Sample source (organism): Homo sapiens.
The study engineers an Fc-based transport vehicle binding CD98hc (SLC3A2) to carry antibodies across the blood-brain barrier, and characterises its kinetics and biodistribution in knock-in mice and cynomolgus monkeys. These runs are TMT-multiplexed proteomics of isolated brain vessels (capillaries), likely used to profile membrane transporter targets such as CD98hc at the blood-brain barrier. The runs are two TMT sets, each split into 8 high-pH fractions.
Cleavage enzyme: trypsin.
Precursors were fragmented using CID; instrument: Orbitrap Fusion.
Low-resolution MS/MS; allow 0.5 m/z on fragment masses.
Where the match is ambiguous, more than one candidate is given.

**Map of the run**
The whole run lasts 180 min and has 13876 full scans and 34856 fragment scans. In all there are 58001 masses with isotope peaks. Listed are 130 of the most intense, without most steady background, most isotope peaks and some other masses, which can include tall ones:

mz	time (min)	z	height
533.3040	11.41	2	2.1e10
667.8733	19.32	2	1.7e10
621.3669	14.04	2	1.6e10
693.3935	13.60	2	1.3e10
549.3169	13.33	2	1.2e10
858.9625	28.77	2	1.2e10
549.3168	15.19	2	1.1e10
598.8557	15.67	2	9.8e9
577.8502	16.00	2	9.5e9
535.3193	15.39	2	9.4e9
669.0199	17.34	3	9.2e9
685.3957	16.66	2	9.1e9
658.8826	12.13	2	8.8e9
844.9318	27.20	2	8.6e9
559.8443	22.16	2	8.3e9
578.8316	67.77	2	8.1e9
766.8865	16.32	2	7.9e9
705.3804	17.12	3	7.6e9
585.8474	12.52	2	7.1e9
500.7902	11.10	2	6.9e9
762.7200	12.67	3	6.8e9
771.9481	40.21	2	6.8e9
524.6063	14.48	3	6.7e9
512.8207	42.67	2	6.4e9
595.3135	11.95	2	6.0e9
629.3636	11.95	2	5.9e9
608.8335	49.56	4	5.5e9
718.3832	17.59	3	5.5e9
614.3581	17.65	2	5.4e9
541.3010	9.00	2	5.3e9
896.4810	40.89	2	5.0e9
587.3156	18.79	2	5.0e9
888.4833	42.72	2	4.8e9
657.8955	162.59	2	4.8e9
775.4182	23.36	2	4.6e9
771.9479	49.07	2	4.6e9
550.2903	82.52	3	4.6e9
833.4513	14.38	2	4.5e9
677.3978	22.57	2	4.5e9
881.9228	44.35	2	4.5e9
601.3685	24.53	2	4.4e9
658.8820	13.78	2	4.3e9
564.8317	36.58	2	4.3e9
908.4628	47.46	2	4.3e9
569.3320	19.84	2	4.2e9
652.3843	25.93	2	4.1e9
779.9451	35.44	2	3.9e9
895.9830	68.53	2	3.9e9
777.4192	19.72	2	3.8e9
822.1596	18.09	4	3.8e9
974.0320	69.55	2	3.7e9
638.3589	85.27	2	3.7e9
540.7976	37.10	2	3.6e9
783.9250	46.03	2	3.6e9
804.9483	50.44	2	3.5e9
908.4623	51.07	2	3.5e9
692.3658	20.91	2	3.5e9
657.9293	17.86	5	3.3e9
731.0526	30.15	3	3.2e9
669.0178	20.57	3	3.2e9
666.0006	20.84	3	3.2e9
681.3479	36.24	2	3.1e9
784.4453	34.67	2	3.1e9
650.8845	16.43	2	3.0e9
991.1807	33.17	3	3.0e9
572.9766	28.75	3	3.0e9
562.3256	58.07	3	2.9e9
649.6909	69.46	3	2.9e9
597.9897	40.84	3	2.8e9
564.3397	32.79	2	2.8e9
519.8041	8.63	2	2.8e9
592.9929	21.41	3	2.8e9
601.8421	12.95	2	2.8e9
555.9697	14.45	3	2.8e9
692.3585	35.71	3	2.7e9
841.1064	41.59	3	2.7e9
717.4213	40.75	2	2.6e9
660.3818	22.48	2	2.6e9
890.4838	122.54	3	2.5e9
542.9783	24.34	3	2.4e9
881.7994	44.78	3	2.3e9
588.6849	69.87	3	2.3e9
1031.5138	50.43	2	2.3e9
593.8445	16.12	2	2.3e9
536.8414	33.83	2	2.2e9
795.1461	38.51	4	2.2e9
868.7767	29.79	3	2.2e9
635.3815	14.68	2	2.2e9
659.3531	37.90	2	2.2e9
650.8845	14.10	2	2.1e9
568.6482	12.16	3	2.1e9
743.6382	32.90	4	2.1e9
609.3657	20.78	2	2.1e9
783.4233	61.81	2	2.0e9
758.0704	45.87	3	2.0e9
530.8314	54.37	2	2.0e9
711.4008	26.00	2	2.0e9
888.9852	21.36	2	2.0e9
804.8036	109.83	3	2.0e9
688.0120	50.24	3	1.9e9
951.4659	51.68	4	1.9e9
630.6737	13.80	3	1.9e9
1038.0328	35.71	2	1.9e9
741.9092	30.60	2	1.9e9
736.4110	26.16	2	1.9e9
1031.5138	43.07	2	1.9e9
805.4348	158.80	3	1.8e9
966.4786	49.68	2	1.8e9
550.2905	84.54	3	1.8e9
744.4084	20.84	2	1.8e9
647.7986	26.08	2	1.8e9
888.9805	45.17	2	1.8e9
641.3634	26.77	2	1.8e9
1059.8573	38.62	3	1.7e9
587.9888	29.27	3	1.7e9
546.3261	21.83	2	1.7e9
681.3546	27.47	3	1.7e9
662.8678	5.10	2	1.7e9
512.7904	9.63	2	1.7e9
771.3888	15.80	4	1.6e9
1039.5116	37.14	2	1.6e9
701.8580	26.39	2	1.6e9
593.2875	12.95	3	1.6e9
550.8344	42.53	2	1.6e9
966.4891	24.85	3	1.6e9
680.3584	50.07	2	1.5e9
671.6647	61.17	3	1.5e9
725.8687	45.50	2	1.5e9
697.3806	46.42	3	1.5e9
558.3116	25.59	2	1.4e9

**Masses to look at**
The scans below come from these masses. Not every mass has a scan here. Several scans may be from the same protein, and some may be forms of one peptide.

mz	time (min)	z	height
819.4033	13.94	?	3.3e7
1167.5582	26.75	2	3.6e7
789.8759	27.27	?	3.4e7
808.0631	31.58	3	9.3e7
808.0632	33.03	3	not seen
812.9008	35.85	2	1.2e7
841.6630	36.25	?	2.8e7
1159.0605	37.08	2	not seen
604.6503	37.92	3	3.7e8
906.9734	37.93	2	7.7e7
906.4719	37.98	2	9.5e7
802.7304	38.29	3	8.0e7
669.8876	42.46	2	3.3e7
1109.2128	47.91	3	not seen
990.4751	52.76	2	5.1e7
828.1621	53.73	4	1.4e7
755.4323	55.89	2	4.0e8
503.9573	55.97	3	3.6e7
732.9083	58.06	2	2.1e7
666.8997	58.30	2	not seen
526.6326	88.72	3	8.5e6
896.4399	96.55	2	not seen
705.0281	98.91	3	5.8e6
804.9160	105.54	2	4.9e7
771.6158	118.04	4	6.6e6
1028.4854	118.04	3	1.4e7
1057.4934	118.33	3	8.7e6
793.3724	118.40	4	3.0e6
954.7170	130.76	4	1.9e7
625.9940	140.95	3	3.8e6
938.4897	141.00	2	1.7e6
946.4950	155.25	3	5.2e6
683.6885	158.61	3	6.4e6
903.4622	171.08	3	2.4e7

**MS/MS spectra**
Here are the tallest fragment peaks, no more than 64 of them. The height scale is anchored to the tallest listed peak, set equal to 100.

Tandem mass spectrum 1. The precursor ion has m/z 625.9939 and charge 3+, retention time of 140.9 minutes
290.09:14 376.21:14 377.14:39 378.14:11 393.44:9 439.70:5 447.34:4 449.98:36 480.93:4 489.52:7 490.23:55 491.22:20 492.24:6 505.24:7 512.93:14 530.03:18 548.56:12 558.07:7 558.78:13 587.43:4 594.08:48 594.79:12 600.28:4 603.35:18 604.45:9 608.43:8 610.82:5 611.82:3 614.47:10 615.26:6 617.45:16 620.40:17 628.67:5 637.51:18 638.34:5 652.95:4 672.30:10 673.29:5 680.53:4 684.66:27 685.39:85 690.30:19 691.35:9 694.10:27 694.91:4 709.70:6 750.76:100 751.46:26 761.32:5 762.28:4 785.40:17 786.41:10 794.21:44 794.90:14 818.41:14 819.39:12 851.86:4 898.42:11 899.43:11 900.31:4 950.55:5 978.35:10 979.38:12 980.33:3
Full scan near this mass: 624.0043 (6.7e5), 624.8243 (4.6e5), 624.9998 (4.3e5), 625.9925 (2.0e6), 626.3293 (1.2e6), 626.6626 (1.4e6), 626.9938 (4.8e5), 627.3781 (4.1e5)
Best candidate: [TMT6plex]-SPQ[Deamidated]ELLC[Carbamidomethyl]GASLISDR - 90%
Protein: Prothrombin (F2, P00734)
Ions assigned: 750.76 = b12^2+ | 490.23 = y4 | 594.08 = b9^2+ | 794.21 = b13^2+ | 377.14 = y3 | 449.98 = b6^2+ | 694.10 = b11^2+ | 491.22 = y4 iso1 | 690.30 = y6 | 603.35 = y5 | 530.03 = b7^2+ | 637.51 = b10^2+ | 785.40 = b5 | 290.09 = y2 | 818.41 = y8 | 558.78 = b8^2+ | 378.14 = y3 iso1 | 898.42 = b6 | 978.35 = y9 | 786.41 = b5 iso1 | 672.30 = b4 | 691.35 = y6 iso1 | 604.45 = y5 iso1 | 761.32 = y7

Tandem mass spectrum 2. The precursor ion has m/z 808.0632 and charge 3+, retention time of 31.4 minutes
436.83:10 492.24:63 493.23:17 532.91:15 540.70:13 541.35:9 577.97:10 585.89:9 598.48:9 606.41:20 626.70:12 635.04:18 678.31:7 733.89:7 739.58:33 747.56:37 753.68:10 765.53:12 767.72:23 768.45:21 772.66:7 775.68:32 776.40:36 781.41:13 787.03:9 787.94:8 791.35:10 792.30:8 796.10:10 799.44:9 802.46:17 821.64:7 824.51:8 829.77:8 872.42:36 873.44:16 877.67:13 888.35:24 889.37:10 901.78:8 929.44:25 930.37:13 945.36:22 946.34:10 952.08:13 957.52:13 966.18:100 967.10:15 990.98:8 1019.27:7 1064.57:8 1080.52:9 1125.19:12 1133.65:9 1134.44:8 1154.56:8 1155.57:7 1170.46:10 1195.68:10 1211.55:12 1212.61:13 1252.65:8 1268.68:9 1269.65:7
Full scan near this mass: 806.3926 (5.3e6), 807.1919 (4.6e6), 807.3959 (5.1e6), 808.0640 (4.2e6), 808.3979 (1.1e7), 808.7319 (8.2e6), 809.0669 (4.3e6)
Best candidate: [TMT6plex]-RGPP[Oxidation]GAPGEMGPQGPP[Oxidation]GEP[Oxidation]GFR - 15%; alternatively [TMT6plex]-RGPP[Oxidation]GAPGEM[Oxidation]GPQGPPGEP[Oxidation]GFR - 10%; alternatively [TMT6plex]-RGPPGAP[Oxidation]GEMGPQGPP[Oxidation]GEP[Oxidation]GFR - 10%; alternatively [TMT6plex]-RGPPGAP[Oxidation]GEM[Oxidation]GPQGPPGEP[Oxidation]GFR - 10%
The fragments leave the site open.
Protein: Collagen alpha-2(IV) chain (COL4A2, P08572), if the peptide is right
Ions assigned, assuming the first: 966.18 = b18^2+ | 492.24 = y4 | 739.58 = b13^2+ | 888.35 = y8 | 767.72 = b14^2+ | 945.36 = y9 | 493.23 = y4 iso1 | 532.91 = b9^2+ | 781.41 = b6 | 626.70 = b11^2+ | 791.35 = y7 | 946.34 = y9 iso1 | 1170.46 = y11 | 1195.68 = b10 | 889.37 = y8 iso1 | 598.48 = b10^2+ | 585.89 = y11^2+ | 901.78 = b17^2+ | 1252.65 = b11 | 1064.57 = b9 | 772.66 = y15^2+ | 678.31 = y6 | 1019.27 = y21^2+ | 821.64 = y16^2+

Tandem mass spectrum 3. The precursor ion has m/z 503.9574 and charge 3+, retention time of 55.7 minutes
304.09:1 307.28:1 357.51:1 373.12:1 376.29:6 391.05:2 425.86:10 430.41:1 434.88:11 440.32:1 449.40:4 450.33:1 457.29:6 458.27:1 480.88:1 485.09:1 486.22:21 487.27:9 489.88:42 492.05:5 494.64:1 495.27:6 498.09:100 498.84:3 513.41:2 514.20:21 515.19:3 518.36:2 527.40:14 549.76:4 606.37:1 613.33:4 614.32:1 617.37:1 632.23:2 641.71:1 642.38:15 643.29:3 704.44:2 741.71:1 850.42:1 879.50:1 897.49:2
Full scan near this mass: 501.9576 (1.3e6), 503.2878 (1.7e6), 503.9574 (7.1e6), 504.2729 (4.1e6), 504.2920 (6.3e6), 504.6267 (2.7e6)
Best candidate: [TMT6plex]-IAVQ[Deamidated]PGTVGPQGR - 98%
Protein: Collagen alpha-2(IV) chain (COL4A2, P08572)
Ions assigned: 498.09 = precursor-H2O^3+ | 489.88 = b8-H2O^2+ | 514.20 = y5 | 642.38 = b4 | 527.40 = b9^2+ | 434.88 = y9^2+ | 425.86 = y9-H2O^2+ | 457.29 = y4 | 495.27 = b3-H2O | 449.40 = b7^2+ | 613.33 = y6 | 515.19 = y5 iso1 | 643.29 = b4 iso1 | 513.41 = b3 | 897.49 = b7 | 458.27 = y4 iso1 | 614.32 = y6 iso1

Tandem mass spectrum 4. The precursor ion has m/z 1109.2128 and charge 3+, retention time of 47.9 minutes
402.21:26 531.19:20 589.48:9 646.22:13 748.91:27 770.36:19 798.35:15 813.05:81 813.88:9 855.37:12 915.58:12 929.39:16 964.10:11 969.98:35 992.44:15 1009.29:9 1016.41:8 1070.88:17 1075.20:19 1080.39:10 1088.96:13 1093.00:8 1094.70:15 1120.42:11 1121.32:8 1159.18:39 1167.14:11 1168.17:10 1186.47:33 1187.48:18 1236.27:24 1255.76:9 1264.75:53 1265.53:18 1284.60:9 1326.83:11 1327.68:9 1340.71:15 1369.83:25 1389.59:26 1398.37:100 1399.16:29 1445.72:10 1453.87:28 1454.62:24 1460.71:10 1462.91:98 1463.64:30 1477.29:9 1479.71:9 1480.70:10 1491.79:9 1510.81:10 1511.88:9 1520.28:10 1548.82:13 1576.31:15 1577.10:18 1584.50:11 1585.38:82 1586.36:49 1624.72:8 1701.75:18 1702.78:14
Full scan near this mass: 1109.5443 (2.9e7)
Best candidate: [TMT6plex]-GDEGPIGHQGPIGQEGAPGRP[Oxidation]GSP[Oxidation]GLP[Oxidation]GMP[Oxidation]GR - 55%; alternatively [TMT6plex]-GDEGPIGHQGPIGQEGAPGRP[Oxidation]GSP[Oxidation]GLPGM[Oxidation]P[Oxidation]GR - 10%; alternatively [TMT6plex]-GDEGPIGHQGPIGQEGAPGRP[Oxidation]GSP[Oxidation]GLP[Oxidation]GM[Oxidation]PGR - 10%
The fragments leave the site open.
Protein: Collagen alpha-2(IV) chain (COL4A2, P08572), if the peptide is right
Ions assigned, assuming the first: 1398.37 = y29^2+ | 1462.91 = y30^2+ | 813.05 = y17^2+ | 1264.75 = y26^2+ | 969.98 = y20^2+ | 1186.47 = y12 | 1453.87 = y30-H2O^2+ | 748.91 = y15^2+ | 402.21 = b2 | 1369.83 = y28^2+ | 1236.27 = y25^2+ | 531.19 = b3 | 770.36 = a6 | 1075.20 = y22^2+ | 1187.48 = y12 iso1 | 1701.75 = b15 | 1070.88 = b20^2+ | 929.39 = y9 | 1340.71 = b26^2+ | 798.35 = b6 | 1094.70 = y23-H2O^2+ | 1576.31 = b31^2+ | 992.44 = b8 or b19^2+ | 1702.78 = b15 iso1 | 646.22 = y6 | 855.37 = b7 | 915.58 = b17^2+ | 964.10 = b18^2+ | 1120.42 = b9 | 1480.70 = y15-NH3 iso1 | 1520.28 = y31^2+ | 1479.71 = y15-NH3 | 1255.76 = b24^2+ or y26-H2O^2+ | 589.48 = b10^2+ | 1284.60 = b25^2+ | 1624.72 = y17 | 1016.41 = y10 | 1121.32 = b9 iso1

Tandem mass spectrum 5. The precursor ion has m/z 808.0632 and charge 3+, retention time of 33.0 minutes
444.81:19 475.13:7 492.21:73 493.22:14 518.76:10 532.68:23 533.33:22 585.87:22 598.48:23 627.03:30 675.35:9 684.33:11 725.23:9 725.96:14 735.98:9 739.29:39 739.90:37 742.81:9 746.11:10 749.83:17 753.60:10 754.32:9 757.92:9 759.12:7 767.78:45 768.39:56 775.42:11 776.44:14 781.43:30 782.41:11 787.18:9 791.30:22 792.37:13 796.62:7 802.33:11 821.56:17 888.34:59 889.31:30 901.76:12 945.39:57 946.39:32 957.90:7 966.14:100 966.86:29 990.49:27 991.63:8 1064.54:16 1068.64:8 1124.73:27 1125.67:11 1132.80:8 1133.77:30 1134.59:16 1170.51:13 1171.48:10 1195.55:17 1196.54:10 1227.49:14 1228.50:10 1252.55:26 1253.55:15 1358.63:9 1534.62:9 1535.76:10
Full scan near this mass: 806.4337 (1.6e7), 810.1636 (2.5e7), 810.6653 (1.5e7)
Best candidate: [TMT6plex]-RGPP[Oxidation]GAPGEMGPQGPP[Oxidation]GEP[Oxidation]GFR - 60%
Protein: Collagen alpha-2(IV) chain (COL4A2, P08572), if the peptide is right
Ions assigned: 966.14 = b18^2+ | 492.21 = y4 | 888.34 = y8 | 945.39 = y9 | 767.78 = b14^2+ | 739.29 = b13^2+ | 946.39 = y9 iso1 | 627.03 = b11^2+ | 781.43 = b6 | 889.31 = y8 iso1 | 990.49 = y20^2+ | 1124.73 = b21^2+ | 1252.55 = b11 | 598.48 = b10^2+ | 532.68 = b9^2+ | 585.87 = y11^2+ | 791.30 = y7 | 444.81 = y8^2+ | 821.56 = y16^2+ | 1195.55 = b10 | 1064.54 = b9 | 1253.55 = b11 iso1 | 1227.49 = y12 | 493.22 = y4 iso1 | 792.37 = y7 iso1 | 1170.51 = y11 | 802.33 = precursor-H2O^3+ | 782.41 = b6 iso1 | 1171.48 = y11 iso1 | 1228.50 = y12 iso1 | 1535.76 = b14 iso1 | 1196.54 = b10 iso1 | 1358.63 = y13 | 675.35 = b12^2+ | 1534.62 = b14 | 957.90 = b18-NH3^2+ | 475.13 = y4-NH3

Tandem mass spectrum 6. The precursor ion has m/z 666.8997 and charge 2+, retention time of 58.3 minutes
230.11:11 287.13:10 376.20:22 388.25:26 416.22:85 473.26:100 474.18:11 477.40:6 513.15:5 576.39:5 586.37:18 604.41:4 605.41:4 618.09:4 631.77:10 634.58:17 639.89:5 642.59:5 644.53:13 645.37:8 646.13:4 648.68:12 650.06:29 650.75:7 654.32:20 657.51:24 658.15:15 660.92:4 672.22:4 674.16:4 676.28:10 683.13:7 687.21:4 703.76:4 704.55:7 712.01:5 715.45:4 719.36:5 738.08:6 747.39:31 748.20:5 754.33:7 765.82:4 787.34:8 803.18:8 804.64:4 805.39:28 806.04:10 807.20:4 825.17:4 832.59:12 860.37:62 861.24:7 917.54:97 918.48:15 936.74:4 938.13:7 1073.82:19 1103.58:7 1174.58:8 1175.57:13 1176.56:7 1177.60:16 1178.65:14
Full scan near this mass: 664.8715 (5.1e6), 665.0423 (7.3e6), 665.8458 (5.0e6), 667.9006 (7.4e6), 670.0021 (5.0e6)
Best candidate: [TMT6plex]-GEPYALPK[TMT6plex] - 99%
Protein: Collagen alpha-2(IV) chain (COL4A2, P08572)
Ions assigned: 473.26 = y2 | 917.54 = y6 | 416.22 = b2 | 860.37 = b6 | 747.39 = b5 | 388.25 = a2 | 657.51 = y4 | 376.20 = y1 | 586.37 = y3 | 658.15 = precursor-H2O^2+ | 918.48 = y6 iso1 | 474.18 = y2 iso1 | 676.28 = b4 | 287.13 = b1 | 861.24 = b6 iso1 | 513.15 = b3 | 748.20 = b5 iso1 | 719.36 = a5

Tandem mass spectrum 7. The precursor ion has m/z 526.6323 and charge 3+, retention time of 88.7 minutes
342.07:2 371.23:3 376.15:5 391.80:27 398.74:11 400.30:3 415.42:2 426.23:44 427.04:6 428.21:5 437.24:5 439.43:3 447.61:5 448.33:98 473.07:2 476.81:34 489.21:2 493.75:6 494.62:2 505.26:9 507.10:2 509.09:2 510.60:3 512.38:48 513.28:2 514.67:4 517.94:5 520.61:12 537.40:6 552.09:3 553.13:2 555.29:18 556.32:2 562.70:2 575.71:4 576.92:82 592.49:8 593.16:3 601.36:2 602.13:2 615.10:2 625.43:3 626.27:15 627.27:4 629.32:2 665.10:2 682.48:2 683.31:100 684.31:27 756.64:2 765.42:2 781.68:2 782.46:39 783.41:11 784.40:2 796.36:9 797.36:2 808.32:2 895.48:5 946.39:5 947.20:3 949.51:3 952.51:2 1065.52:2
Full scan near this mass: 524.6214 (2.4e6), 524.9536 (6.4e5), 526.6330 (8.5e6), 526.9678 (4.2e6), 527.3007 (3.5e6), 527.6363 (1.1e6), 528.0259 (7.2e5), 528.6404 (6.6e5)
Best candidate: [TMT6plex]-GLPGEVLGAQ[Deamidated]PGPR - 99%
Protein: Collagen alpha-2(IV) chain (COL4A2, P08572)
Ions assigned: 683.31 = y7 or b5 | 448.33 = y9^2+ or b7^2+ | 576.92 = b10^2+ | 512.38 = b9^2+ | 426.23 = y4 | 782.46 = b6 | 476.81 = b8^2+ | 391.80 = b6^2+ | 555.29 = y5 | 626.27 = y6 | 520.61 = precursor-H2O^3+ | 398.74 = y8^2+ | 783.41 = b6 iso1 | 796.36 = y8 | 427.04 = y4 iso1 | 627.27 = y6 iso1 | 400.30 = b2 | 625.43 = b11^2+ | 797.36 = y8 iso1 | 952.51 = b8 | 556.32 = y5 iso1

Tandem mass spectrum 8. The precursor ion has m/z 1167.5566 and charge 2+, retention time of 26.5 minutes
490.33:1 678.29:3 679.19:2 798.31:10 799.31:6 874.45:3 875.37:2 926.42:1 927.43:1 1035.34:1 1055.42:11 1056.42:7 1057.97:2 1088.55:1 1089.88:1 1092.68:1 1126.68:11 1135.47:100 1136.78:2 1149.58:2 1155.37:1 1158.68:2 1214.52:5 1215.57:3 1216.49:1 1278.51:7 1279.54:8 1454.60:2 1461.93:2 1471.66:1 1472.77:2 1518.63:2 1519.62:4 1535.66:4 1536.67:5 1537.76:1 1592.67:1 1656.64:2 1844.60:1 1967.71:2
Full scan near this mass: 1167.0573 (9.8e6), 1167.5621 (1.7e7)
Best candidate: [TMT6plex]-HSQTDQ[Deamidated]EPM[Oxidation]C[Carbamidomethyl]PVGMNK[TMT6plex] - 30%; alternatively [TMT6plex]-HSQ[Deamidated]TDQEPM[Oxidation]C[Carbamidomethyl]PVGMNK[TMT6plex] - 10%; alternatively [TMT6plex]-HSQTDQEPM[Oxidation]C[Carbamidomethyl]PVGMNK[TMT6plex] picked at isotope +1 - 10%; alternatively [TMT6plex]-HSQTDQ[Deamidated]EP[Oxidation]MC[Carbamidomethyl]PVGMNK[TMT6plex] - 5%
Protein: Collagen alpha-2(IV) chain (COL4A2, P08572), if the peptide is right
Ions assigned, assuming the first: 1135.47 = b8-H2O | 798.31 = b5 | 1056.42 = b7 | 1278.51 = y9 | 799.31 = b5 iso1 | 1536.67 = y11 | 1519.62 = y11-NH3 | 678.29 = y4 | 874.45 = y6 | 679.19 = y4 iso1 | 1656.64 = b12 | 1518.63 = y11-H2O | 490.33 = y2 | 1537.76 = y11 iso1

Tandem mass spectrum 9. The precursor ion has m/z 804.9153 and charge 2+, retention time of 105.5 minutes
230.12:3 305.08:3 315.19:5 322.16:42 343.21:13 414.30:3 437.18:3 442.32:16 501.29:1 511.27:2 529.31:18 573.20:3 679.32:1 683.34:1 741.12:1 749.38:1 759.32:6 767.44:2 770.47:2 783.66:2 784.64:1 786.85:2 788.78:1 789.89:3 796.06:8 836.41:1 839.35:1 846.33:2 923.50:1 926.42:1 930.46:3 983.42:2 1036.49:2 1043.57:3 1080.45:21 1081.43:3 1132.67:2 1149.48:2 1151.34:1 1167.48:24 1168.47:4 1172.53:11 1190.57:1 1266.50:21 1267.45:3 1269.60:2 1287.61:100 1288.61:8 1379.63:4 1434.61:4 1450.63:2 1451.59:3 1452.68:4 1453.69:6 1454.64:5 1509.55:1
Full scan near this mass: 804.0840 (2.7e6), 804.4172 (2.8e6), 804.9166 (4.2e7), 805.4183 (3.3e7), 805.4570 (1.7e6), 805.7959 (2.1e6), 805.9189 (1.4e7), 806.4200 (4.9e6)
Best candidate: [TMT6plex]-LVSPGSC[Carbamidomethyl]LEDFR - 99%
Protein: Collagen alpha-2(IV) chain (COL4A2, P08572) (or a close relative)
Ions assigned: 1287.61 = b10 | 322.16 = y2 | 1167.48 = y10 | 1080.45 = y9 | 1266.50 = y11 | 529.31 = b3 | 442.32 = b2 | 343.21 = b1 | 1172.53 = b9 | 796.06 = precursor-H2O^2+ | 1288.61 = b10 iso1 | 315.19 = a1 | 1434.61 = b11 | 1168.47 = y10 iso1 | 437.18 = y3 | 414.30 = a2 | 305.08 = y2-NH3 | 1043.57 = b8 | 1267.45 = y11 iso1 | 930.46 = b7 | 1081.43 = y9 iso1 | 983.42 = y8 | 1269.60 = b10-H2O | 770.47 = b6 | 511.27 = b3-H2O | 1149.48 = y10-H2O | 501.29 = a3 | 679.32 = y5

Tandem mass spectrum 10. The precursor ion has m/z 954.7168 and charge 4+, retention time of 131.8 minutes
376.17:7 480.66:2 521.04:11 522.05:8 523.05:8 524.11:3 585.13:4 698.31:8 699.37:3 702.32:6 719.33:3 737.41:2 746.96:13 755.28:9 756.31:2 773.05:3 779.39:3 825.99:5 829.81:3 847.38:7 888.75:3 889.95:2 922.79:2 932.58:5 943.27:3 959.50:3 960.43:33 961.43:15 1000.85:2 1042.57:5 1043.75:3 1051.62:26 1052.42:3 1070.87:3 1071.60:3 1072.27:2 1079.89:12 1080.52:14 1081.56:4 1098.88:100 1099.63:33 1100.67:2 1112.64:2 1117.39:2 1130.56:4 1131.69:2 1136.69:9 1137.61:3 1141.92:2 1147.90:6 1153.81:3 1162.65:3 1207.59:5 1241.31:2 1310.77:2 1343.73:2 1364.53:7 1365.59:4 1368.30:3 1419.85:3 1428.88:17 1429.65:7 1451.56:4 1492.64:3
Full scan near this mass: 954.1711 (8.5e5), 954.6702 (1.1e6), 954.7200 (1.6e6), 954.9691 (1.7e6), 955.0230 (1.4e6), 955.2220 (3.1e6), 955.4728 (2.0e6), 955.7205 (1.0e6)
Best candidate: [TMT6plex]-GFP[Oxidation]GDAGLP[Oxidation]GPP[Oxidation]GFLGPP[Oxidation]GP[Oxidation]AGTP[Oxidation]GQIDC[Carbamidomethyl]DTDVK[TMT6plex] - 15%; alternatively [TMT6plex]-GFP[Oxidation]GDAGLP[Oxidation]GPP[Oxidation]GFLGP[Oxidation]P[Oxidation]GPAGTP[Oxidation]GQIDC[Carbamidomethyl]DTDVK[TMT6plex] - 15%
The fragments leave the site open.
Protein: Collagen alpha-2(IV) chain (COL4A2, P08572), if the peptide is right
Ions assigned, assuming the first: 960.43 = b8 | 1051.62 = y18^2+ | 1428.88 = y26^2+ | 961.43 = b8 iso1 | 746.96 = y11^2+ | 1079.89 = y19^2+ | 1136.69 = y20^2+ | 847.38 = b7 | 376.17 = y1 | 1130.56 = b10 | 719.33 = b5 | 1492.64 = y11 | 1162.65 = b23^2+ | 1368.30 = b27^2+ | 1131.69 = b10 iso1 | 1343.73 = y24^2+

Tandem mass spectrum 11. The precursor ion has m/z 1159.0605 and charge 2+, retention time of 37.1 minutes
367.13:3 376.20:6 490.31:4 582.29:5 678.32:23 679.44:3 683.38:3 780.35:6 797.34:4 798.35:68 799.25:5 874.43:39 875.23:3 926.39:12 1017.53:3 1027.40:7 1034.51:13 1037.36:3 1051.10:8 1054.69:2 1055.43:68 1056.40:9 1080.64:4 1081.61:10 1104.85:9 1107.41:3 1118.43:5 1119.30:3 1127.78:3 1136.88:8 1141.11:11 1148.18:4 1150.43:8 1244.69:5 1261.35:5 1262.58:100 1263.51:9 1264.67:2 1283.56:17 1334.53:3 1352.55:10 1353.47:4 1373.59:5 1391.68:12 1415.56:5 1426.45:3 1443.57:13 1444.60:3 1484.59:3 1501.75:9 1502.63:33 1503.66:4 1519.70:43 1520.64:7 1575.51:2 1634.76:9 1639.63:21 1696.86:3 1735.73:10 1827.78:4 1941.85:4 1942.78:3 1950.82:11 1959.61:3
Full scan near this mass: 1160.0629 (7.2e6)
Best candidate: [TMT6plex]-HSQTDQEPMC[Carbamidomethyl]PVGMNK[TMT6plex] - 99%
Protein: Collagen alpha-2(IV) chain (COL4A2, P08572)
Ions assigned: 1262.58 = y9 | 798.35 = b5 | 1055.43 = b7 | 1519.70 = y11 | 874.43 = y6 | 1502.63 = y11-NH3 | 678.32 = y4 | 1639.63 = b12 | 1283.56 = b9 | 1034.51 = y7 | 1443.57 = b10 | 926.39 = b6 | 1391.68 = y10 | 1950.82 = y15 | 1735.73 = y13 | 1634.76 = y12 | 1056.40 = b7 iso1 | 1501.75 = y11-H2O | 1263.51 = y9 iso1 | 1027.40 = a7 | 1520.64 = y11 iso1 | 780.35 = b5-H2O | 376.20 = y1 | 582.29 = b3 | 1373.59 = y10-H2O | 799.25 = b5 iso1 | 1415.56 = a10 | 1827.78 = b14 | 1503.66 = y11-NH3 iso1 | 490.31 = y2 | 1941.85 = b15 | 1696.86 = b13 | 875.23 = y6 iso1 | 1017.53 = y7-NH3 | 683.38 = b4 | 679.44 = y4 iso1 | 1037.36 = b7-H2O | 1444.60 = b10 iso1 | 1942.78 = b15 iso1 | 367.13 = b1 | 1426.45 = b10-NH3

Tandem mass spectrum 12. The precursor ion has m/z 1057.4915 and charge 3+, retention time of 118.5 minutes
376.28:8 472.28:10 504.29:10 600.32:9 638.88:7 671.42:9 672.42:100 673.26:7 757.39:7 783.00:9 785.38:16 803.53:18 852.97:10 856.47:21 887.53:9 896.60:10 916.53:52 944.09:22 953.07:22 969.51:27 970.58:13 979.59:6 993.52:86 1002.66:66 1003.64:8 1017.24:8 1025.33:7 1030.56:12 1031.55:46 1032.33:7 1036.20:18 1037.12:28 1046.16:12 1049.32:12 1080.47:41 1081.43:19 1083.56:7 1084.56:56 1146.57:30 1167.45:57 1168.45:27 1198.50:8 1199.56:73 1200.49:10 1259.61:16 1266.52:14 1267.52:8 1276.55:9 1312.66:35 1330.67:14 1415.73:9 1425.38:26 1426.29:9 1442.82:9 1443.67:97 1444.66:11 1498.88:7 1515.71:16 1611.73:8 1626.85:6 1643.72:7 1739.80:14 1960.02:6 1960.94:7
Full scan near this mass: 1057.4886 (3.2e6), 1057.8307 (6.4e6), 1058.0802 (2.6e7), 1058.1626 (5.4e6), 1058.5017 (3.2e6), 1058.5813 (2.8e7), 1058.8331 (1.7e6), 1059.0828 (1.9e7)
Compared with scan 9, the neutral mass is about 1561.64 Da heavier. Recurring here: that scan's y9, y10 and y11.
Best candidate: [TMT6plex]-SFLM[Oxidation]HTAAGDEGGGQSLVSPGSC[Carbamidomethyl]LEDFR - 90%
Protein: Collagen alpha-2(IV) chain (COL4A2, P08572)
Ions assigned: 993.52 = b18-H2O^2+ | 1002.66 = b18^2+ | 1167.45 = y10 | 1080.47 = y9 | 1146.57 = y23-H2O^2+ | 1037.12 = b19-H2O^2+ | 1168.45 = y10 iso1 | 1425.38 = b26^2+ | 944.09 = b17-H2O^2+ | 953.07 = b17^2+ | 1081.43 = y9 iso1 | 1266.52 = y11 | 1046.16 = b19^2+ | 852.97 = b15^2+ | 896.60 = b16^2+ | 887.53 = b16-H2O^2+ | 1276.55 = b10 | 1267.52 = y11 iso1 | 638.88 = b10^2+ | 1498.88 = b27^2+

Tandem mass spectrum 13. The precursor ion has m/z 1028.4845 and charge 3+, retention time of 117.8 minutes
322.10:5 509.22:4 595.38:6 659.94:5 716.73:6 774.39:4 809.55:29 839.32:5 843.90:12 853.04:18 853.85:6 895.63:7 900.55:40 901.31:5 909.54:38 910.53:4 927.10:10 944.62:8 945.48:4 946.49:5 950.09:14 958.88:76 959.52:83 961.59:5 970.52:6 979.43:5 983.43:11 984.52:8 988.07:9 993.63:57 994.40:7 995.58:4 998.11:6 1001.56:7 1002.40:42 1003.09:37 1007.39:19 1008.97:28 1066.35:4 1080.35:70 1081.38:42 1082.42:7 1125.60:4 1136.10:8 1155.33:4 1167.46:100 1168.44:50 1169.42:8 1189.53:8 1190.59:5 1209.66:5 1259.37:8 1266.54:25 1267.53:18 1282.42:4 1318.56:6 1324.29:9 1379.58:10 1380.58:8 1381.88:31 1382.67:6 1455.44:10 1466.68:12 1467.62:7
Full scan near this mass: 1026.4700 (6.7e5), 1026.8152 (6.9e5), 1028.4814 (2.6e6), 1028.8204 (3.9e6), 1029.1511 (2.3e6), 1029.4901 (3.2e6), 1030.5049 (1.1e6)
Compared with scan 12, the neutral mass is about 87.02 Da lighter. The peaks in common include scan 12's y9, y10 and y11. Moved by the same mass, divided by the ion's charge: scan 12's b10 to 1189.53 (b9 here), b10^2+ to 595.38 (b9^2+ here), b15^2+ to 809.55 (b14^2+ here), b16^2+ to 853.04 (b15^2+ here), b17^2+ to 909.54 (b16^2+ here).
Best candidate: [TMT6plex]-FLM[Oxidation]HTAAGDEGGGQSLVSPGSC[Carbamidomethyl]LEDFR - 98%
Protein: Collagen alpha-2(IV) chain (COL4A2, P08572)
Ions assigned: 1167.46 = y10 | 958.88 = b17^2+ | 1080.35 = y9 | 993.63 = b18-H2O^2+ | 1168.44 = y10 iso1 | 1081.38 = y9 iso1 | 1002.40 = b18^2+ | 900.55 = b16-H2O^2+ | 909.54 = b16^2+ | 1381.88 = b25^2+ | 809.55 = b14^2+ | 1266.54 = y11 | 853.04 = b15^2+ | 1267.53 = y11 iso1 | 950.09 = b17-H2O^2+ | 1466.68 = y13 | 843.90 = b15-H2O^2+ | 983.43 = y8 | 1379.58 = y12 | 1455.44 = b26^2+ | 1324.29 = b24^2+ | 1259.37 = b23^2+ | 1380.58 = y12 iso1 | 984.52 = y8 iso1 | 1189.53 = b9 | 1467.62 = y13 iso1 | 716.73 = b12^2+ | 595.38 = b9^2+ | 1318.56 = b10 | 659.94 = b10^2+ | 946.49 = b6 | 1190.59 = b9 iso1 | 322.10 = y2 | 839.32 = y6 | 774.39 = b4 | 509.22 = b7^2+

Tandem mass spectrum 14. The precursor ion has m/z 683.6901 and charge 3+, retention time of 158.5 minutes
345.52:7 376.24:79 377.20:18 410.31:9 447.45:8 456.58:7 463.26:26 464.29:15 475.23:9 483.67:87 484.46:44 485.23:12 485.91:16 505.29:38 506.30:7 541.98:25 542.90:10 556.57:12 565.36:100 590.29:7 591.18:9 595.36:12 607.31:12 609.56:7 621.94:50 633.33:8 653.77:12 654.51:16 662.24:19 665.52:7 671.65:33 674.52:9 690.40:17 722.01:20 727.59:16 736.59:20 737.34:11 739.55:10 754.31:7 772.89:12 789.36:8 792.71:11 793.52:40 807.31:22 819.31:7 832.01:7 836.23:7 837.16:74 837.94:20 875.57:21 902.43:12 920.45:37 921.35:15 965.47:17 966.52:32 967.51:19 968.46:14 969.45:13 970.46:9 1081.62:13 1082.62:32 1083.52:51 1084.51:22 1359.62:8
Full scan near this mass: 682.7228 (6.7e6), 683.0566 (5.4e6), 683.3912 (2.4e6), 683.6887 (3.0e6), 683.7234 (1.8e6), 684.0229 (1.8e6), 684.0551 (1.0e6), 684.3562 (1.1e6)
Best candidate: LWSGYSLLYFEGQEK[TMT6plex] - 99%
Protein: Collagen alpha-2(IV) chain (COL4A2, P08572)
Ions assigned: 565.36 = y7^2+ | 483.67 = y6^2+ | 376.24 = y1 | 837.16 = b14^2+ | 1083.52 = b9 | 621.94 = y8^2+ | 505.29 = y2 | 920.45 = b8 | 966.52 = y6 | 807.31 = b7 | 1084.51 = b9 iso1 | 875.57 = y13^2+ | 722.01 = y10^2+ | 967.51 = y6 iso1 | 377.20 = y1 iso1 | 690.40 = y4 | 921.35 = b8 iso1 | 902.43 = b8-H2O | 772.89 = b13^2+ | 607.31 = b5 | 410.31 = y5^2+ | 789.36 = b7-H2O | 1359.62 = b11 | 633.33 = y3 | 832.01 = y12^2+ | 506.30 = y2 iso1 | 819.31 = y5

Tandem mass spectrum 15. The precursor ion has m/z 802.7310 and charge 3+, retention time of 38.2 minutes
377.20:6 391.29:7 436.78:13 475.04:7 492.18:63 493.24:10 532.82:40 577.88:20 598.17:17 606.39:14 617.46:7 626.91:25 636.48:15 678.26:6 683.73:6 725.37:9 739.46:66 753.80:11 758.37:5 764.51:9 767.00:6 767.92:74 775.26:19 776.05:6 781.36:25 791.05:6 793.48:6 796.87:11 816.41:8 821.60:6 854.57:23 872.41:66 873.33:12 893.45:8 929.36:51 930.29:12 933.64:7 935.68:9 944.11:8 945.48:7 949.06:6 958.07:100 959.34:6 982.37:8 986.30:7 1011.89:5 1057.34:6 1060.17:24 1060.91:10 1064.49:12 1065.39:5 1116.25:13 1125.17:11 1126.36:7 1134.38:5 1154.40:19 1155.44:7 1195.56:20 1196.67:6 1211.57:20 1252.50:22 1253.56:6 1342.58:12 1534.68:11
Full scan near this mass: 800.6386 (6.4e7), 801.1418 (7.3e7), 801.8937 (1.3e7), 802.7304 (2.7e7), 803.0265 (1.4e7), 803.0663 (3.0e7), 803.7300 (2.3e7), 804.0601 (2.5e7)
Best candidate: [TMT6plex]-RGPP[Oxidation]GAPGEMGPQGPPGEP[Oxidation]GFR - 65%
Protein: Collagen alpha-2(IV) chain (COL4A2, P08572), if the peptide is right
Ions assigned: 958.07 = b18^2+ | 767.92 = b14^2+ | 739.46 = b13^2+ | 872.41 = y8 | 492.18 = y4 | 929.36 = y9 | 532.82 = b9^2+ | 781.36 = b6 | 626.91 = b11^2+ | 1252.50 = b11 | 1211.57 = y12 | 577.88 = y11^2+ | 1195.56 = b10 | 1154.40 = y11 | 775.26 = y7 | 598.17 = b10^2+ or y12-NH3^2+ | 606.39 = y12^2+ | 436.78 = y8^2+ | 873.33 = y8 iso1 | 1342.58 = y13 | 930.29 = y9 iso1 | 1064.49 = b9 | 796.87 = precursor-H2O^3+ | 1534.68 = b14 | 493.24 = y4 iso1 | 893.45 = b17^2+ | 816.41 = b15^2+ | 982.37 = y20^2+ | 1155.44 = y11 iso1 | 391.29 = b6^2+ | 678.26 = y6 | 1253.56 = b11 iso1 | 1057.34 = y10 | 1196.67 = b10 iso1 | 949.06 = b18-H2O^2+ | 1065.39 = b9 iso1

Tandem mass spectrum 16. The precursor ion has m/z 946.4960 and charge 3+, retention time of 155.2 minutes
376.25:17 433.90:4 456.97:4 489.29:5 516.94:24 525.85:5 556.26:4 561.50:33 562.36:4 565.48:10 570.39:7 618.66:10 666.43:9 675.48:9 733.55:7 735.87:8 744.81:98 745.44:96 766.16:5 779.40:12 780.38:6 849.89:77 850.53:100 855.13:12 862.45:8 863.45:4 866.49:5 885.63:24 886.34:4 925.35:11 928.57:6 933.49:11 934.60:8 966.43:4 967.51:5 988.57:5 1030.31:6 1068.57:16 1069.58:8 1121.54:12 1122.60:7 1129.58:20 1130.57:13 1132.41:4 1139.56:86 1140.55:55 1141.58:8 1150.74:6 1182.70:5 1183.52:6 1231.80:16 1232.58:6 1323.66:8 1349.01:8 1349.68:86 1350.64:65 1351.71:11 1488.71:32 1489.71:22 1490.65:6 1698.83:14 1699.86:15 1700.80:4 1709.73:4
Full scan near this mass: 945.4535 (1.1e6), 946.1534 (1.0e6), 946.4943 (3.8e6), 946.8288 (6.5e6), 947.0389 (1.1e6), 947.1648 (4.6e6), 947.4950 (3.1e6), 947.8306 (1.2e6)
Best candidate: [TMT6plex]-SYWLSTTAPLPMMPVAEDEIK[TMT6plex] - 99%
Protein: Collagen alpha-2(IV) chain (COL4A2, P08572)
Ions assigned: 744.81 = y11^2+ | 1139.56 = b8 | 1349.68 = b10 | 849.89 = y13^2+ | 1350.64 = b10 iso1 | 1140.55 = b8 iso1 | 1488.71 = y11 | 516.94 = y7^2+ | 885.63 = y14^2+ | 1489.71 = y11 iso1 | 1129.58 = y8 | 376.25 = y1 | 1068.57 = b7 | 1231.80 = b20^2+ | 1699.86 = y13 iso1 | 1698.83 = y13 | 1130.57 = y8 iso1 | 1121.54 = b8-H2O | 855.13 = b13^2+ | 779.40 = b4 | 933.49 = y6 | 565.48 = y8^2+ | 675.48 = b10^2+ | 666.43 = b10-H2O^2+ or b3 | 862.45 = y5 | 1069.58 = b7 iso1 | 735.87 = y11-H2O^2+ | 1122.60 = b8-H2O iso1 | 866.49 = b5 | 489.29 = y2 | 967.51 = b6 | 988.57 = b16^2+ | 863.45 = y5 iso1

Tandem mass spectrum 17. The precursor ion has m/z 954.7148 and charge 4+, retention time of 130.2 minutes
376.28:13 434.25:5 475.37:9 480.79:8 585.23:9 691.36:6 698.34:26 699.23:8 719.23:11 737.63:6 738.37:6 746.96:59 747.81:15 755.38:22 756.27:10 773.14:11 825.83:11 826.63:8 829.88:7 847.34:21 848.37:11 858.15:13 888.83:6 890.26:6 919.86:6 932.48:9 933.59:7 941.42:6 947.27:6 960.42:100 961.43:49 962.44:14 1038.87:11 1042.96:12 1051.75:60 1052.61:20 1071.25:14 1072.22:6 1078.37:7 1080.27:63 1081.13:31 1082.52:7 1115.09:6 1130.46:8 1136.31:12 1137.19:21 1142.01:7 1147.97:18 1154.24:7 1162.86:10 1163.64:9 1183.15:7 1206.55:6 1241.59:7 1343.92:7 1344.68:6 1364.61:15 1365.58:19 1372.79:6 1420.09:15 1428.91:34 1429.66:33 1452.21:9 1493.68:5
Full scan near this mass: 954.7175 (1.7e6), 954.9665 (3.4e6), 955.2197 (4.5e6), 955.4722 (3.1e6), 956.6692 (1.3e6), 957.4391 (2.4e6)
Best candidate: [TMT6plex]-GFP[Oxidation]GDAGLP[Oxidation]GPP[Oxidation]GFLGPP[Oxidation]GP[Oxidation]AGTP[Oxidation]GQIDC[Carbamidomethyl]DTDVK[TMT6plex] - 15%; alternatively [TMT6plex]-GFP[Oxidation]GDAGLP[Oxidation]GPP[Oxidation]GFLGP[Oxidation]P[Oxidation]GPAGTP[Oxidation]GQIDC[Carbamidomethyl]DTDVK[TMT6plex] - 15%
The fragments leave the site open.
Protein: Collagen alpha-2(IV) chain (COL4A2, P08572), if the peptide is right
Ions assigned, assuming the first: 960.42 = b8 | 1080.27 = y19^2+ | 1051.75 = y18^2+ | 746.96 = y11^2+ | 961.43 = b8 iso1 | 1428.91 = y26^2+ | 847.34 = b7 | 376.28 = y1 | 1136.31 = y20^2+ | 825.83 = y13^2+ | 848.37 = b7 iso1 | 1038.87 = b20-H2O^2+ | 719.23 = b5 | 1162.86 = b23^2+ | 932.48 = a8 | 475.37 = y2 | 480.79 = b8^2+ | 1130.46 = b10 | 1343.92 = y24^2+ | 691.36 = y4 | 434.25 = b2

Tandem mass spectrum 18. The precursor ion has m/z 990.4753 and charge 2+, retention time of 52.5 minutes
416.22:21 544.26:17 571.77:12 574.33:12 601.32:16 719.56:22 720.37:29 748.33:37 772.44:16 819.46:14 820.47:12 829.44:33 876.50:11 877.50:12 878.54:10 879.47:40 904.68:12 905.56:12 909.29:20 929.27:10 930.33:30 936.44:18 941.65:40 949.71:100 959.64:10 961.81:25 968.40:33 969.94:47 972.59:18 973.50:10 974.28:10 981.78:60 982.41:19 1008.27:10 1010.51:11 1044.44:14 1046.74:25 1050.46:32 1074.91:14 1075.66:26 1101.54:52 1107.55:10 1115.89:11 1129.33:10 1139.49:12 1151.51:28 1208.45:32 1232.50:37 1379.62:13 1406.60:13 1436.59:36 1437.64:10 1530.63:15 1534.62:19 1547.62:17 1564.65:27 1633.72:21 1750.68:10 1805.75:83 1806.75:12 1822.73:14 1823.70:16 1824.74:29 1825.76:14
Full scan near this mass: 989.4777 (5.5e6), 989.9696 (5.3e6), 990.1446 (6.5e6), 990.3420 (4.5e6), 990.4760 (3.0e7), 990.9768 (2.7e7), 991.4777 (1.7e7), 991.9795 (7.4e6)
Best candidate: [TMT6plex]-GEQGFMGNTGPTGAVGDR - 99%
Protein: Collagen alpha-2(IV) chain (COL4A2, P08572)
Ions assigned: 1805.75 = b17 | 981.78 = precursor-H2O^2+ | 1101.54 = y12 | 879.47 = b6 | 748.33 = b5 | 1232.50 = y13 | 1436.59 = y15 | 829.44 = y9 | 1208.45 = b10 | 1050.46 = b8 | 930.33 = y10 | 720.37 = a5 | 1151.51 = b9 | 1564.65 = y16 | 1633.72 = b15 | 416.22 = b2 | 1534.62 = b14 | 936.44 = b7 | 544.26 = b3 | 1547.62 = y16-NH3 | 772.44 = y8 | 601.32 = b4 | 1044.44 = y11 | 1406.60 = b12 | 1379.62 = y14 | 574.33 = y6 | 1806.75 = b17 iso1 | 1437.64 = y15 iso1

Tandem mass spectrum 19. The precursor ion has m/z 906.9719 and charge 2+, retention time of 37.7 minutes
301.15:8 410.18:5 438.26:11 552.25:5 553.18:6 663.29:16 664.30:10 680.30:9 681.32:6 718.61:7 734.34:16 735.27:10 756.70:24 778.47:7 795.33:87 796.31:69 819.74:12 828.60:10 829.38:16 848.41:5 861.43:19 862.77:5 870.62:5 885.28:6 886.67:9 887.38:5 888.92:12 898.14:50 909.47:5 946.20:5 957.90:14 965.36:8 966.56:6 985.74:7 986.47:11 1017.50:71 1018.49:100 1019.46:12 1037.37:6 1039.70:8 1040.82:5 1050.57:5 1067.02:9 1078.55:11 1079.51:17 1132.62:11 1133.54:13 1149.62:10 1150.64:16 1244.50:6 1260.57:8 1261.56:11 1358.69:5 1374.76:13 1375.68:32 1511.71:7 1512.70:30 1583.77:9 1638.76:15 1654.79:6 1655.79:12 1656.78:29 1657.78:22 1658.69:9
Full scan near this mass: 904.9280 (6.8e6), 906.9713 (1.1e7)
Best candidate: [TMT6plex]-AHNQ[Deamidated]DLGLAGSC[Carbamidomethyl]LAR - 60%; alternatively [TMT6plex]-AHN[Deamidated]QDLGLAGSC[Carbamidomethyl]LAR - 15%
The fragments leave the site open.
Protein: Collagen alpha-2(IV) chain (COL4A2, P08572), if the peptide is right
Ions assigned, assuming the first: 1017.50 = y10 | 898.14 = precursor-H2O^2+ | 1375.68 = y13 | 1512.70 = y14 | 756.70 = y14^2+ | 1079.51 = b8 | 829.38 = y8-H2O | 1150.64 = b9 | 734.34 = y7 | 663.29 = y6 or b4-H2O | 1638.76 = b14 | 1133.54 = b9-NH3 | 1261.56 = y12 | 1132.62 = y11 | 438.26 = b2 | 735.27 = y7 iso1 | 301.15 = b1 | 778.47 = b5-H2O | 681.32 = b4 | 1244.50 = y12-NH3 | 909.47 = b6 | 1358.69 = y13-NH3 | 552.25 = b3 | 887.38 = y9-NH3 | 410.18 = a2

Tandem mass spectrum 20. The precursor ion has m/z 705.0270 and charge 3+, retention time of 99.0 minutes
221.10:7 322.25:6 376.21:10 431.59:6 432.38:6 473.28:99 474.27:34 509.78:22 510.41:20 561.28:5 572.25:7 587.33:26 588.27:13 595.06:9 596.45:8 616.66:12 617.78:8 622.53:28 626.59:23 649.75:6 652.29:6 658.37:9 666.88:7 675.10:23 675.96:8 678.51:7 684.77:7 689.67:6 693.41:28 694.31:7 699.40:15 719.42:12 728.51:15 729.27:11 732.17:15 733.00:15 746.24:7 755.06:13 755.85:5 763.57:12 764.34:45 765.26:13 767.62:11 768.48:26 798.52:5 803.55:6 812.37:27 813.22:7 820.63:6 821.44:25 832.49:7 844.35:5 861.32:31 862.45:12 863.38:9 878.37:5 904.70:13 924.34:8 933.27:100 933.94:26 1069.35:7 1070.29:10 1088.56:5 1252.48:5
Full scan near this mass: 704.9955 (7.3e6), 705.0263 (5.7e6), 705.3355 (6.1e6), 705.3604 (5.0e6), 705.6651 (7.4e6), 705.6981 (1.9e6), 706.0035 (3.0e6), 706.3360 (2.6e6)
Best candidate: TFGSGEADC[Carbamidomethyl]GLRPLFEK[TMT6plex] - 99%
Protein: Prothrombin (F2, P00734)
Ions assigned: 933.27 = y15^2+ | 861.32 = y13^2+ | 622.53 = y15^3+ | 626.59 = b12^2+ | 675.10 = y9^2+ or b13^2+ | 509.78 = y6^2+ | 732.17 = y10^2+ | 904.70 = y14^2+ | 376.21 = y1 | 595.06 = y8^2+ | 832.49 = y12^2+ | 221.10 = a2 | 652.29 = y3 | 561.28 = b6-H2O

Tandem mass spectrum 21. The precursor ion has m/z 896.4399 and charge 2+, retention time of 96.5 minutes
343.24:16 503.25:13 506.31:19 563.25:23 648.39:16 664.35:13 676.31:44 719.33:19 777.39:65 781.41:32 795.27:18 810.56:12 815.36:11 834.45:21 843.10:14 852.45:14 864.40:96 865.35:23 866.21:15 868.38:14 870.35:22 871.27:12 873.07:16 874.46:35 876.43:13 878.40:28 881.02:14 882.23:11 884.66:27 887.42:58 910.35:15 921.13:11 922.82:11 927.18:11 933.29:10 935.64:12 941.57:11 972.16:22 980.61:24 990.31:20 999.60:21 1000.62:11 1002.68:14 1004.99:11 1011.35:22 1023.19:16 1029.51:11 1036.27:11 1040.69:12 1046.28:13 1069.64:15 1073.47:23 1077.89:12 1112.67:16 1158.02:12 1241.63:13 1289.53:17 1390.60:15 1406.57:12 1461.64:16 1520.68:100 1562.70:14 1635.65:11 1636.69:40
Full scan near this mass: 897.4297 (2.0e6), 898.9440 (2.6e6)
Best candidate: [TMT6plex]-TATSEYQ[Deamidated]TFFNPR - 99%
Protein: Prothrombin (F2, P00734)
Ions assigned: 1520.68 = b11 | 864.40 = b6-H2O | 887.42 = precursor-H2O^2+ | 781.41 = y6 | 1073.47 = y8 | 865.35 = b6-H2O iso1 | 1011.35 = b7 | 719.33 = b5 | 1289.53 = y10 | 1461.64 = y12 | 1390.60 = y11 | 910.35 = y7 | 503.25 = b3 | 1241.63 = b9-H2O | 1406.57 = b10

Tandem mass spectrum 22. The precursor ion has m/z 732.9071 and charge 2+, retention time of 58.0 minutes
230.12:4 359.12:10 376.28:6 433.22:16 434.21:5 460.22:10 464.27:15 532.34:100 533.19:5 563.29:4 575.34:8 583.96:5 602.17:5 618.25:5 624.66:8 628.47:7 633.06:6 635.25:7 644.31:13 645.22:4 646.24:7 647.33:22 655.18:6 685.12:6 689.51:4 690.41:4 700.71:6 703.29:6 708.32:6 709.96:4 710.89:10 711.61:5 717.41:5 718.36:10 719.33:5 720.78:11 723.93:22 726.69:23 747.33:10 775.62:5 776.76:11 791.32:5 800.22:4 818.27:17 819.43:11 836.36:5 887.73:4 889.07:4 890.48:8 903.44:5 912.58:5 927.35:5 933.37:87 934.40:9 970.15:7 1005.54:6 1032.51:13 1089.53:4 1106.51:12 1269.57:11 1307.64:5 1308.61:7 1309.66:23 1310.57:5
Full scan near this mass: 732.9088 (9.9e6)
Best candidate: [TMT6plex]-ETWTAN[Deamidated]VGK[TMT6plex] - 99%
Protein: Prothrombin (F2, P00734)
Ions assigned: 532.34 = y3 | 933.37 = b6 | 647.33 = y4 | 723.93 = precursor-H2O^2+ | 818.27 = b5 | 433.22 = y2 | 1032.51 = b7 | 1106.51 = y8 | 819.43 = y6 | 747.33 = b4 | 718.36 = y5 | 460.22 = b2 | 359.12 = b1 | 934.40 = b6 iso1 | 646.24 = b3 | 376.28 = y1 | 1005.54 = y7 | 434.21 = y2 iso1 | 618.25 = a3 | 533.19 = y3 iso1

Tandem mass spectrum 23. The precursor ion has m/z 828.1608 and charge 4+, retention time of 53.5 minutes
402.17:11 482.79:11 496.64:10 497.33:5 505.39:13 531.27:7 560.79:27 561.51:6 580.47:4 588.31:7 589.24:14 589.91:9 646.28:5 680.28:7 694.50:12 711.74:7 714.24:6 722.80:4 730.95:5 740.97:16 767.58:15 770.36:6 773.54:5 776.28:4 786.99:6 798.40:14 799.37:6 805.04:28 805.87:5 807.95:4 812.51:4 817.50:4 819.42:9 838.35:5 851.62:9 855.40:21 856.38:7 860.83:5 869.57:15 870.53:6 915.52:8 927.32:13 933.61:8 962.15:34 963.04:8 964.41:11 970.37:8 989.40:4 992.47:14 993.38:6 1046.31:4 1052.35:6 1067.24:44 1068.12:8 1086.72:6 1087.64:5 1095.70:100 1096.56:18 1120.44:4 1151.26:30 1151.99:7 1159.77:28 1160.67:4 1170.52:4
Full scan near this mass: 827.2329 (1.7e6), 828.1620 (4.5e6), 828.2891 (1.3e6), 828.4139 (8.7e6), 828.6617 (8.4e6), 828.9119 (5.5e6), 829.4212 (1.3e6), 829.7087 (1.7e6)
Best candidate: [TMT6plex]-GDEGPIGHQGPIGQEGAPGRPGSP[Oxidation]GLP[Oxidation]GMP[Oxidation]GR - 25%; alternatively [TMT6plex]-GDEGPIGHQGPIGQEGAPGRP[Oxidation]GSPGLP[Oxidation]GMP[Oxidation]GR - 20%; alternatively [TMT6plex]-GDEGPIGHQGPIGQEGAPGRPGSP[Oxidation]GLPGM[Oxidation]P[Oxidation]GR - 5%; alternatively [TMT6plex]-GDEGPIGHQGPIGQEGAPGRPGSP[Oxidation]GLP[Oxidation]GM[Oxidation]PGR - 5%
The fragments leave the site open.
Protein: Collagen alpha-2(IV) chain (COL4A2, P08572), if the peptide is right
Ions assigned, assuming the first: 1095.70 = y23^2+ | 1067.24 = y22^2+ | 962.15 = y20^2+ | 1159.77 = y24^2+ | 805.04 = y17^2+ | 560.79 = b9^2+ | 855.40 = b7 | 869.57 = y18^2+ | 767.58 = y16-H2O^2+ or y24-H2O^3+ | 992.47 = b8 or b19^2+ | 798.40 = b6 | 589.24 = b10^2+ | 927.32 = y29^3+ | 694.50 = b12^2+ | 402.17 = b2 | 496.64 = b8^2+ | 819.42 = y25^3+ | 851.62 = b15^2+ | 933.61 = y19^2+ | 915.52 = b17^2+ | 531.27 = b3 | 588.31 = b4 | 856.38 = b7 iso1 | 646.28 = y6 | 1120.44 = b9 | 1170.52 = y12 | 776.28 = y16^2+

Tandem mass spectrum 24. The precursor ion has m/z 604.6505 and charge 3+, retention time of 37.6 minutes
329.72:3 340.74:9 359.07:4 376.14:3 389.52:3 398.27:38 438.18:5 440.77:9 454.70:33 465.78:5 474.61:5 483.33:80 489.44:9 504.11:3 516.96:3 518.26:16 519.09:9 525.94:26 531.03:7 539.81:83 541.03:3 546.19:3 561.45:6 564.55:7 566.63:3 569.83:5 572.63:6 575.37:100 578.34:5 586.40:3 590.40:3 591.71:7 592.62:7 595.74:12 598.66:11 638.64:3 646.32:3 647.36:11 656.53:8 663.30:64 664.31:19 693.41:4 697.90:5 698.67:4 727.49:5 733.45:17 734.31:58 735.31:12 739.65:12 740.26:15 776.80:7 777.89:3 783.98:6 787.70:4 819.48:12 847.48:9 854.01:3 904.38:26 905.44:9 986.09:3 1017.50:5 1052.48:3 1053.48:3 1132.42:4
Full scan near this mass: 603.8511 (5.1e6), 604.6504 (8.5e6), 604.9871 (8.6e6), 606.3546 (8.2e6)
Best candidate: [TMT6plex]-AHNQDLGLAGSC[Carbamidomethyl]LAR - 99%
Protein: Collagen alpha-2(IV) chain (COL4A2, P08572)
Ions assigned: 575.37 = b9^2+ | 539.81 = b8^2+ | 483.33 = b7^2+ | 663.30 = y6 | 734.31 = y7 | 398.27 = b5^2+ | 454.70 = b6^2+ | 904.38 = y9 | 664.31 = y6 iso1 | 819.48 = b14^2+ | 735.31 = y7 iso1 | 598.66 = precursor-H2O^3+ | 647.36 = b11^2+ | 340.74 = b4^2+ | 905.44 = y9 iso1 | 847.48 = y8 | 783.98 = b13^2+ | 1017.50 = y10 | 727.49 = b12^2+ | 438.18 = b2

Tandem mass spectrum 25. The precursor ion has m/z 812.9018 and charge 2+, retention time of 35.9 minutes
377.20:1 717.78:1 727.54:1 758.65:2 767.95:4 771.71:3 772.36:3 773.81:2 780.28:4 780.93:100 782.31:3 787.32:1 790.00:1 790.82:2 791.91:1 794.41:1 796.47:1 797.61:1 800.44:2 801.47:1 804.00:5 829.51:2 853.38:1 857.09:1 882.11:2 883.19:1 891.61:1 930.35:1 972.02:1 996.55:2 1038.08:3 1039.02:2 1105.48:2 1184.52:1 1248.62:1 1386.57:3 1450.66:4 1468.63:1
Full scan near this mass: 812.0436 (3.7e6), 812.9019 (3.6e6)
Best candidate: [TMT6plex]-FM[Oxidation]GNTGPTGAVGDR - 85%
Protein: Collagen alpha-2(IV) chain (COL4A2, P08572)
Ions assigned: 804.00 = precursor-H2O^2+ | 1450.66 = b13 | 772.36 = y8

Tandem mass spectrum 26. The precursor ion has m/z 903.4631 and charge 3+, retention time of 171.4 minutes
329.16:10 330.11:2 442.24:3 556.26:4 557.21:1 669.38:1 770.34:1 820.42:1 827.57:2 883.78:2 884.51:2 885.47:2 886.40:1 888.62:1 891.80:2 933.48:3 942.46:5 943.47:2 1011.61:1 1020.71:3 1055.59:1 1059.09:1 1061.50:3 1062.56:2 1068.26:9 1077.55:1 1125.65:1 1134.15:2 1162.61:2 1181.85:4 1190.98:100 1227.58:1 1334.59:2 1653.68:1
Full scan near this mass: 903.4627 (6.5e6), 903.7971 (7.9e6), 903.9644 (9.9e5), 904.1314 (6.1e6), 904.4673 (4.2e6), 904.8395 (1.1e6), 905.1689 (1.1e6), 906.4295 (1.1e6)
Best candidate: [TMT6plex]-AGLYGEIGATGDFGDIGDTINLPGR - 99%
Protein: Collagen alpha-2(IV) chain (COL4A2, P08572)
Ions assigned: 1190.98 = b22^2+ | 329.16 = y3 | 1068.26 = b20-H2O^2+ | 942.46 = y9 | 1181.85 = b22-H2O^2+ | 556.26 = y5 | 1061.50 = b9 | 933.48 = b7 | 442.24 = y4 | 1020.71 = b19^2+ | 1134.15 = b21^2+ | 943.47 = y9 iso1 | 883.78 = b16^2+ | 1062.56 = b9 iso1 | 1162.61 = b10 | 1055.59 = y10 | 557.21 = y5 iso1 | 820.42 = b6 | 669.38 = y6 | 1227.58 = y12

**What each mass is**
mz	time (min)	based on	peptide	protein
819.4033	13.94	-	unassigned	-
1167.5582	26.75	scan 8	[TMT6plex]-HSQTDQ[Deamidated]EPM[Oxidation]C[Carbamidomethyl]PVGMNK[TMT6plex] (only a guess)	COL4A2, if the peptide is right
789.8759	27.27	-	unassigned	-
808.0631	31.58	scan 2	[TMT6plex]-RGPP[Oxidation]GAPGEMGPQGPP[Oxidation]GEP[Oxidation]GFR (only a guess)	COL4A2, if the peptide is right
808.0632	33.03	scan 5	[TMT6plex]-RGPP[Oxidation]GAPGEMGPQGPP[Oxidation]GEP[Oxidation]GFR (uncertain)	COL4A2, if the peptide is right
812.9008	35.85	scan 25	[TMT6plex]-FM[Oxidation]GNTGPTGAVGDR	COL4A2
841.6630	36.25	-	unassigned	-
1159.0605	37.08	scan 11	[TMT6plex]-HSQTDQEPMC[Carbamidomethyl]PVGMNK[TMT6plex]	COL4A2
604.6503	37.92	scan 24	[TMT6plex]-AHNQDLGLAGSC[Carbamidomethyl]LAR	COL4A2
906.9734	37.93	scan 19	[TMT6plex]-AHNQ[Deamidated]DLGLAGSC[Carbamidomethyl]LAR (uncertain)	COL4A2, if the peptide is right
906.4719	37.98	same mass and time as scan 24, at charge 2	[TMT6plex]-AHNQDLGLAGSC[Carbamidomethyl]LAR	COL4A2
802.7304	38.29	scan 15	[TMT6plex]-RGPP[Oxidation]GAPGEMGPQGPPGEP[Oxidation]GFR (uncertain)	COL4A2, if the peptide is right
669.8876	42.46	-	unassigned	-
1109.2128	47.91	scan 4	[TMT6plex]-GDEGPIGHQGPIGQEGAPGRP[Oxidation]GSP[Oxidation]GLP[Oxidation]GMP[Oxidation]GR (uncertain)	COL4A2, if the peptide is right
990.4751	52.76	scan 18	[TMT6plex]-GEQGFMGNTGPTGAVGDR	COL4A2
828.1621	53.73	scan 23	[TMT6plex]-GDEGPIGHQGPIGQEGAPGRPGSP[Oxidation]GLP[Oxidation]GMP[Oxidation]GR (only a guess)	COL4A2, if the peptide is right
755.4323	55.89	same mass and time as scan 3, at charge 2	[TMT6plex]-IAVQ[Deamidated]PGTVGPQGR	COL4A2
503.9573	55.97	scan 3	[TMT6plex]-IAVQ[Deamidated]PGTVGPQGR	COL4A2
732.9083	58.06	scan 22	[TMT6plex]-ETWTAN[Deamidated]VGK[TMT6plex]	F2
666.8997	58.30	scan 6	[TMT6plex]-GEPYALPK[TMT6plex]	COL4A2
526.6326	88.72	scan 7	[TMT6plex]-GLPGEVLGAQ[Deamidated]PGPR	COL4A2
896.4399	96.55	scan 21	[TMT6plex]-TATSEYQ[Deamidated]TFFNPR	F2
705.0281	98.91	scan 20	TFGSGEADC[Carbamidomethyl]GLRPLFEK[TMT6plex]	F2
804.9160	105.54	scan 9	[TMT6plex]-LVSPGSC[Carbamidomethyl]LEDFR	COL4A2 (or a close relative)
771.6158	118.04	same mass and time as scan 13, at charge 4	[TMT6plex]-FLM[Oxidation]HTAAGDEGGGQSLVSPGSC[Carbamidomethyl]LEDFR	COL4A2
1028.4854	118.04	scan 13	[TMT6plex]-FLM[Oxidation]HTAAGDEGGGQSLVSPGSC[Carbamidomethyl]LEDFR	COL4A2
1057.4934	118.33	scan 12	[TMT6plex]-SFLM[Oxidation]HTAAGDEGGGQSLVSPGSC[Carbamidomethyl]LEDFR	COL4A2
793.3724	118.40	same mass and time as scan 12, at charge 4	[TMT6plex]-SFLM[Oxidation]HTAAGDEGGGQSLVSPGSC[Carbamidomethyl]LEDFR	COL4A2
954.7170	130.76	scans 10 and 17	[TMT6plex]-GFP[Oxidation]GDAGLP[Oxidation]GPP[Oxidation]GFLGPP[Oxidation]GP[Oxidation]AGTP[Oxidation]GQIDC[Carbamidomethyl]DTDVK[TMT6plex] (only a guess)	COL4A2, if the peptide is right
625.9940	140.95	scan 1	[TMT6plex]-SPQ[Deamidated]ELLC[Carbamidomethyl]GASLISDR	F2
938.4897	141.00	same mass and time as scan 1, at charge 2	[TMT6plex]-SPQ[Deamidated]ELLC[Carbamidomethyl]GASLISDR	F2
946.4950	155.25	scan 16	[TMT6plex]-SYWLSTTAPLPMMPVAEDEIK[TMT6plex]	COL4A2
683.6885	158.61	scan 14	LWSGYSLLYFEGQEK[TMT6plex]	COL4A2
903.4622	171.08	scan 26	[TMT6plex]-AGLYGEIGATGDFGDIGDTINLPGR	COL4A2

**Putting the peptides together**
- Scans 1, 20, 21 and 22: 4 peptides of Prothrombin (F2, P00734). These scans cover residues 315-344, 385-399 and 509-517 of its 622 residues.
- Scans 3, 6, 7, 9, 11, 12, 13, 14, 16, 18, 24, 25 and 26: 13 peptides of Collagen alpha-2(IV) chain (COL4A2, P08572). These scans cover residues 169-176, 771-784, 1078-1102, 1350-1367, 1397-1409, 1495-1540, 1564-1584 and 1624-1651 of its 1712 residues. 1 of the peptides could also come from a close relative. Scans 2, 4, 5, 8, 10, 15, 17, 19 and 23 may belong here too.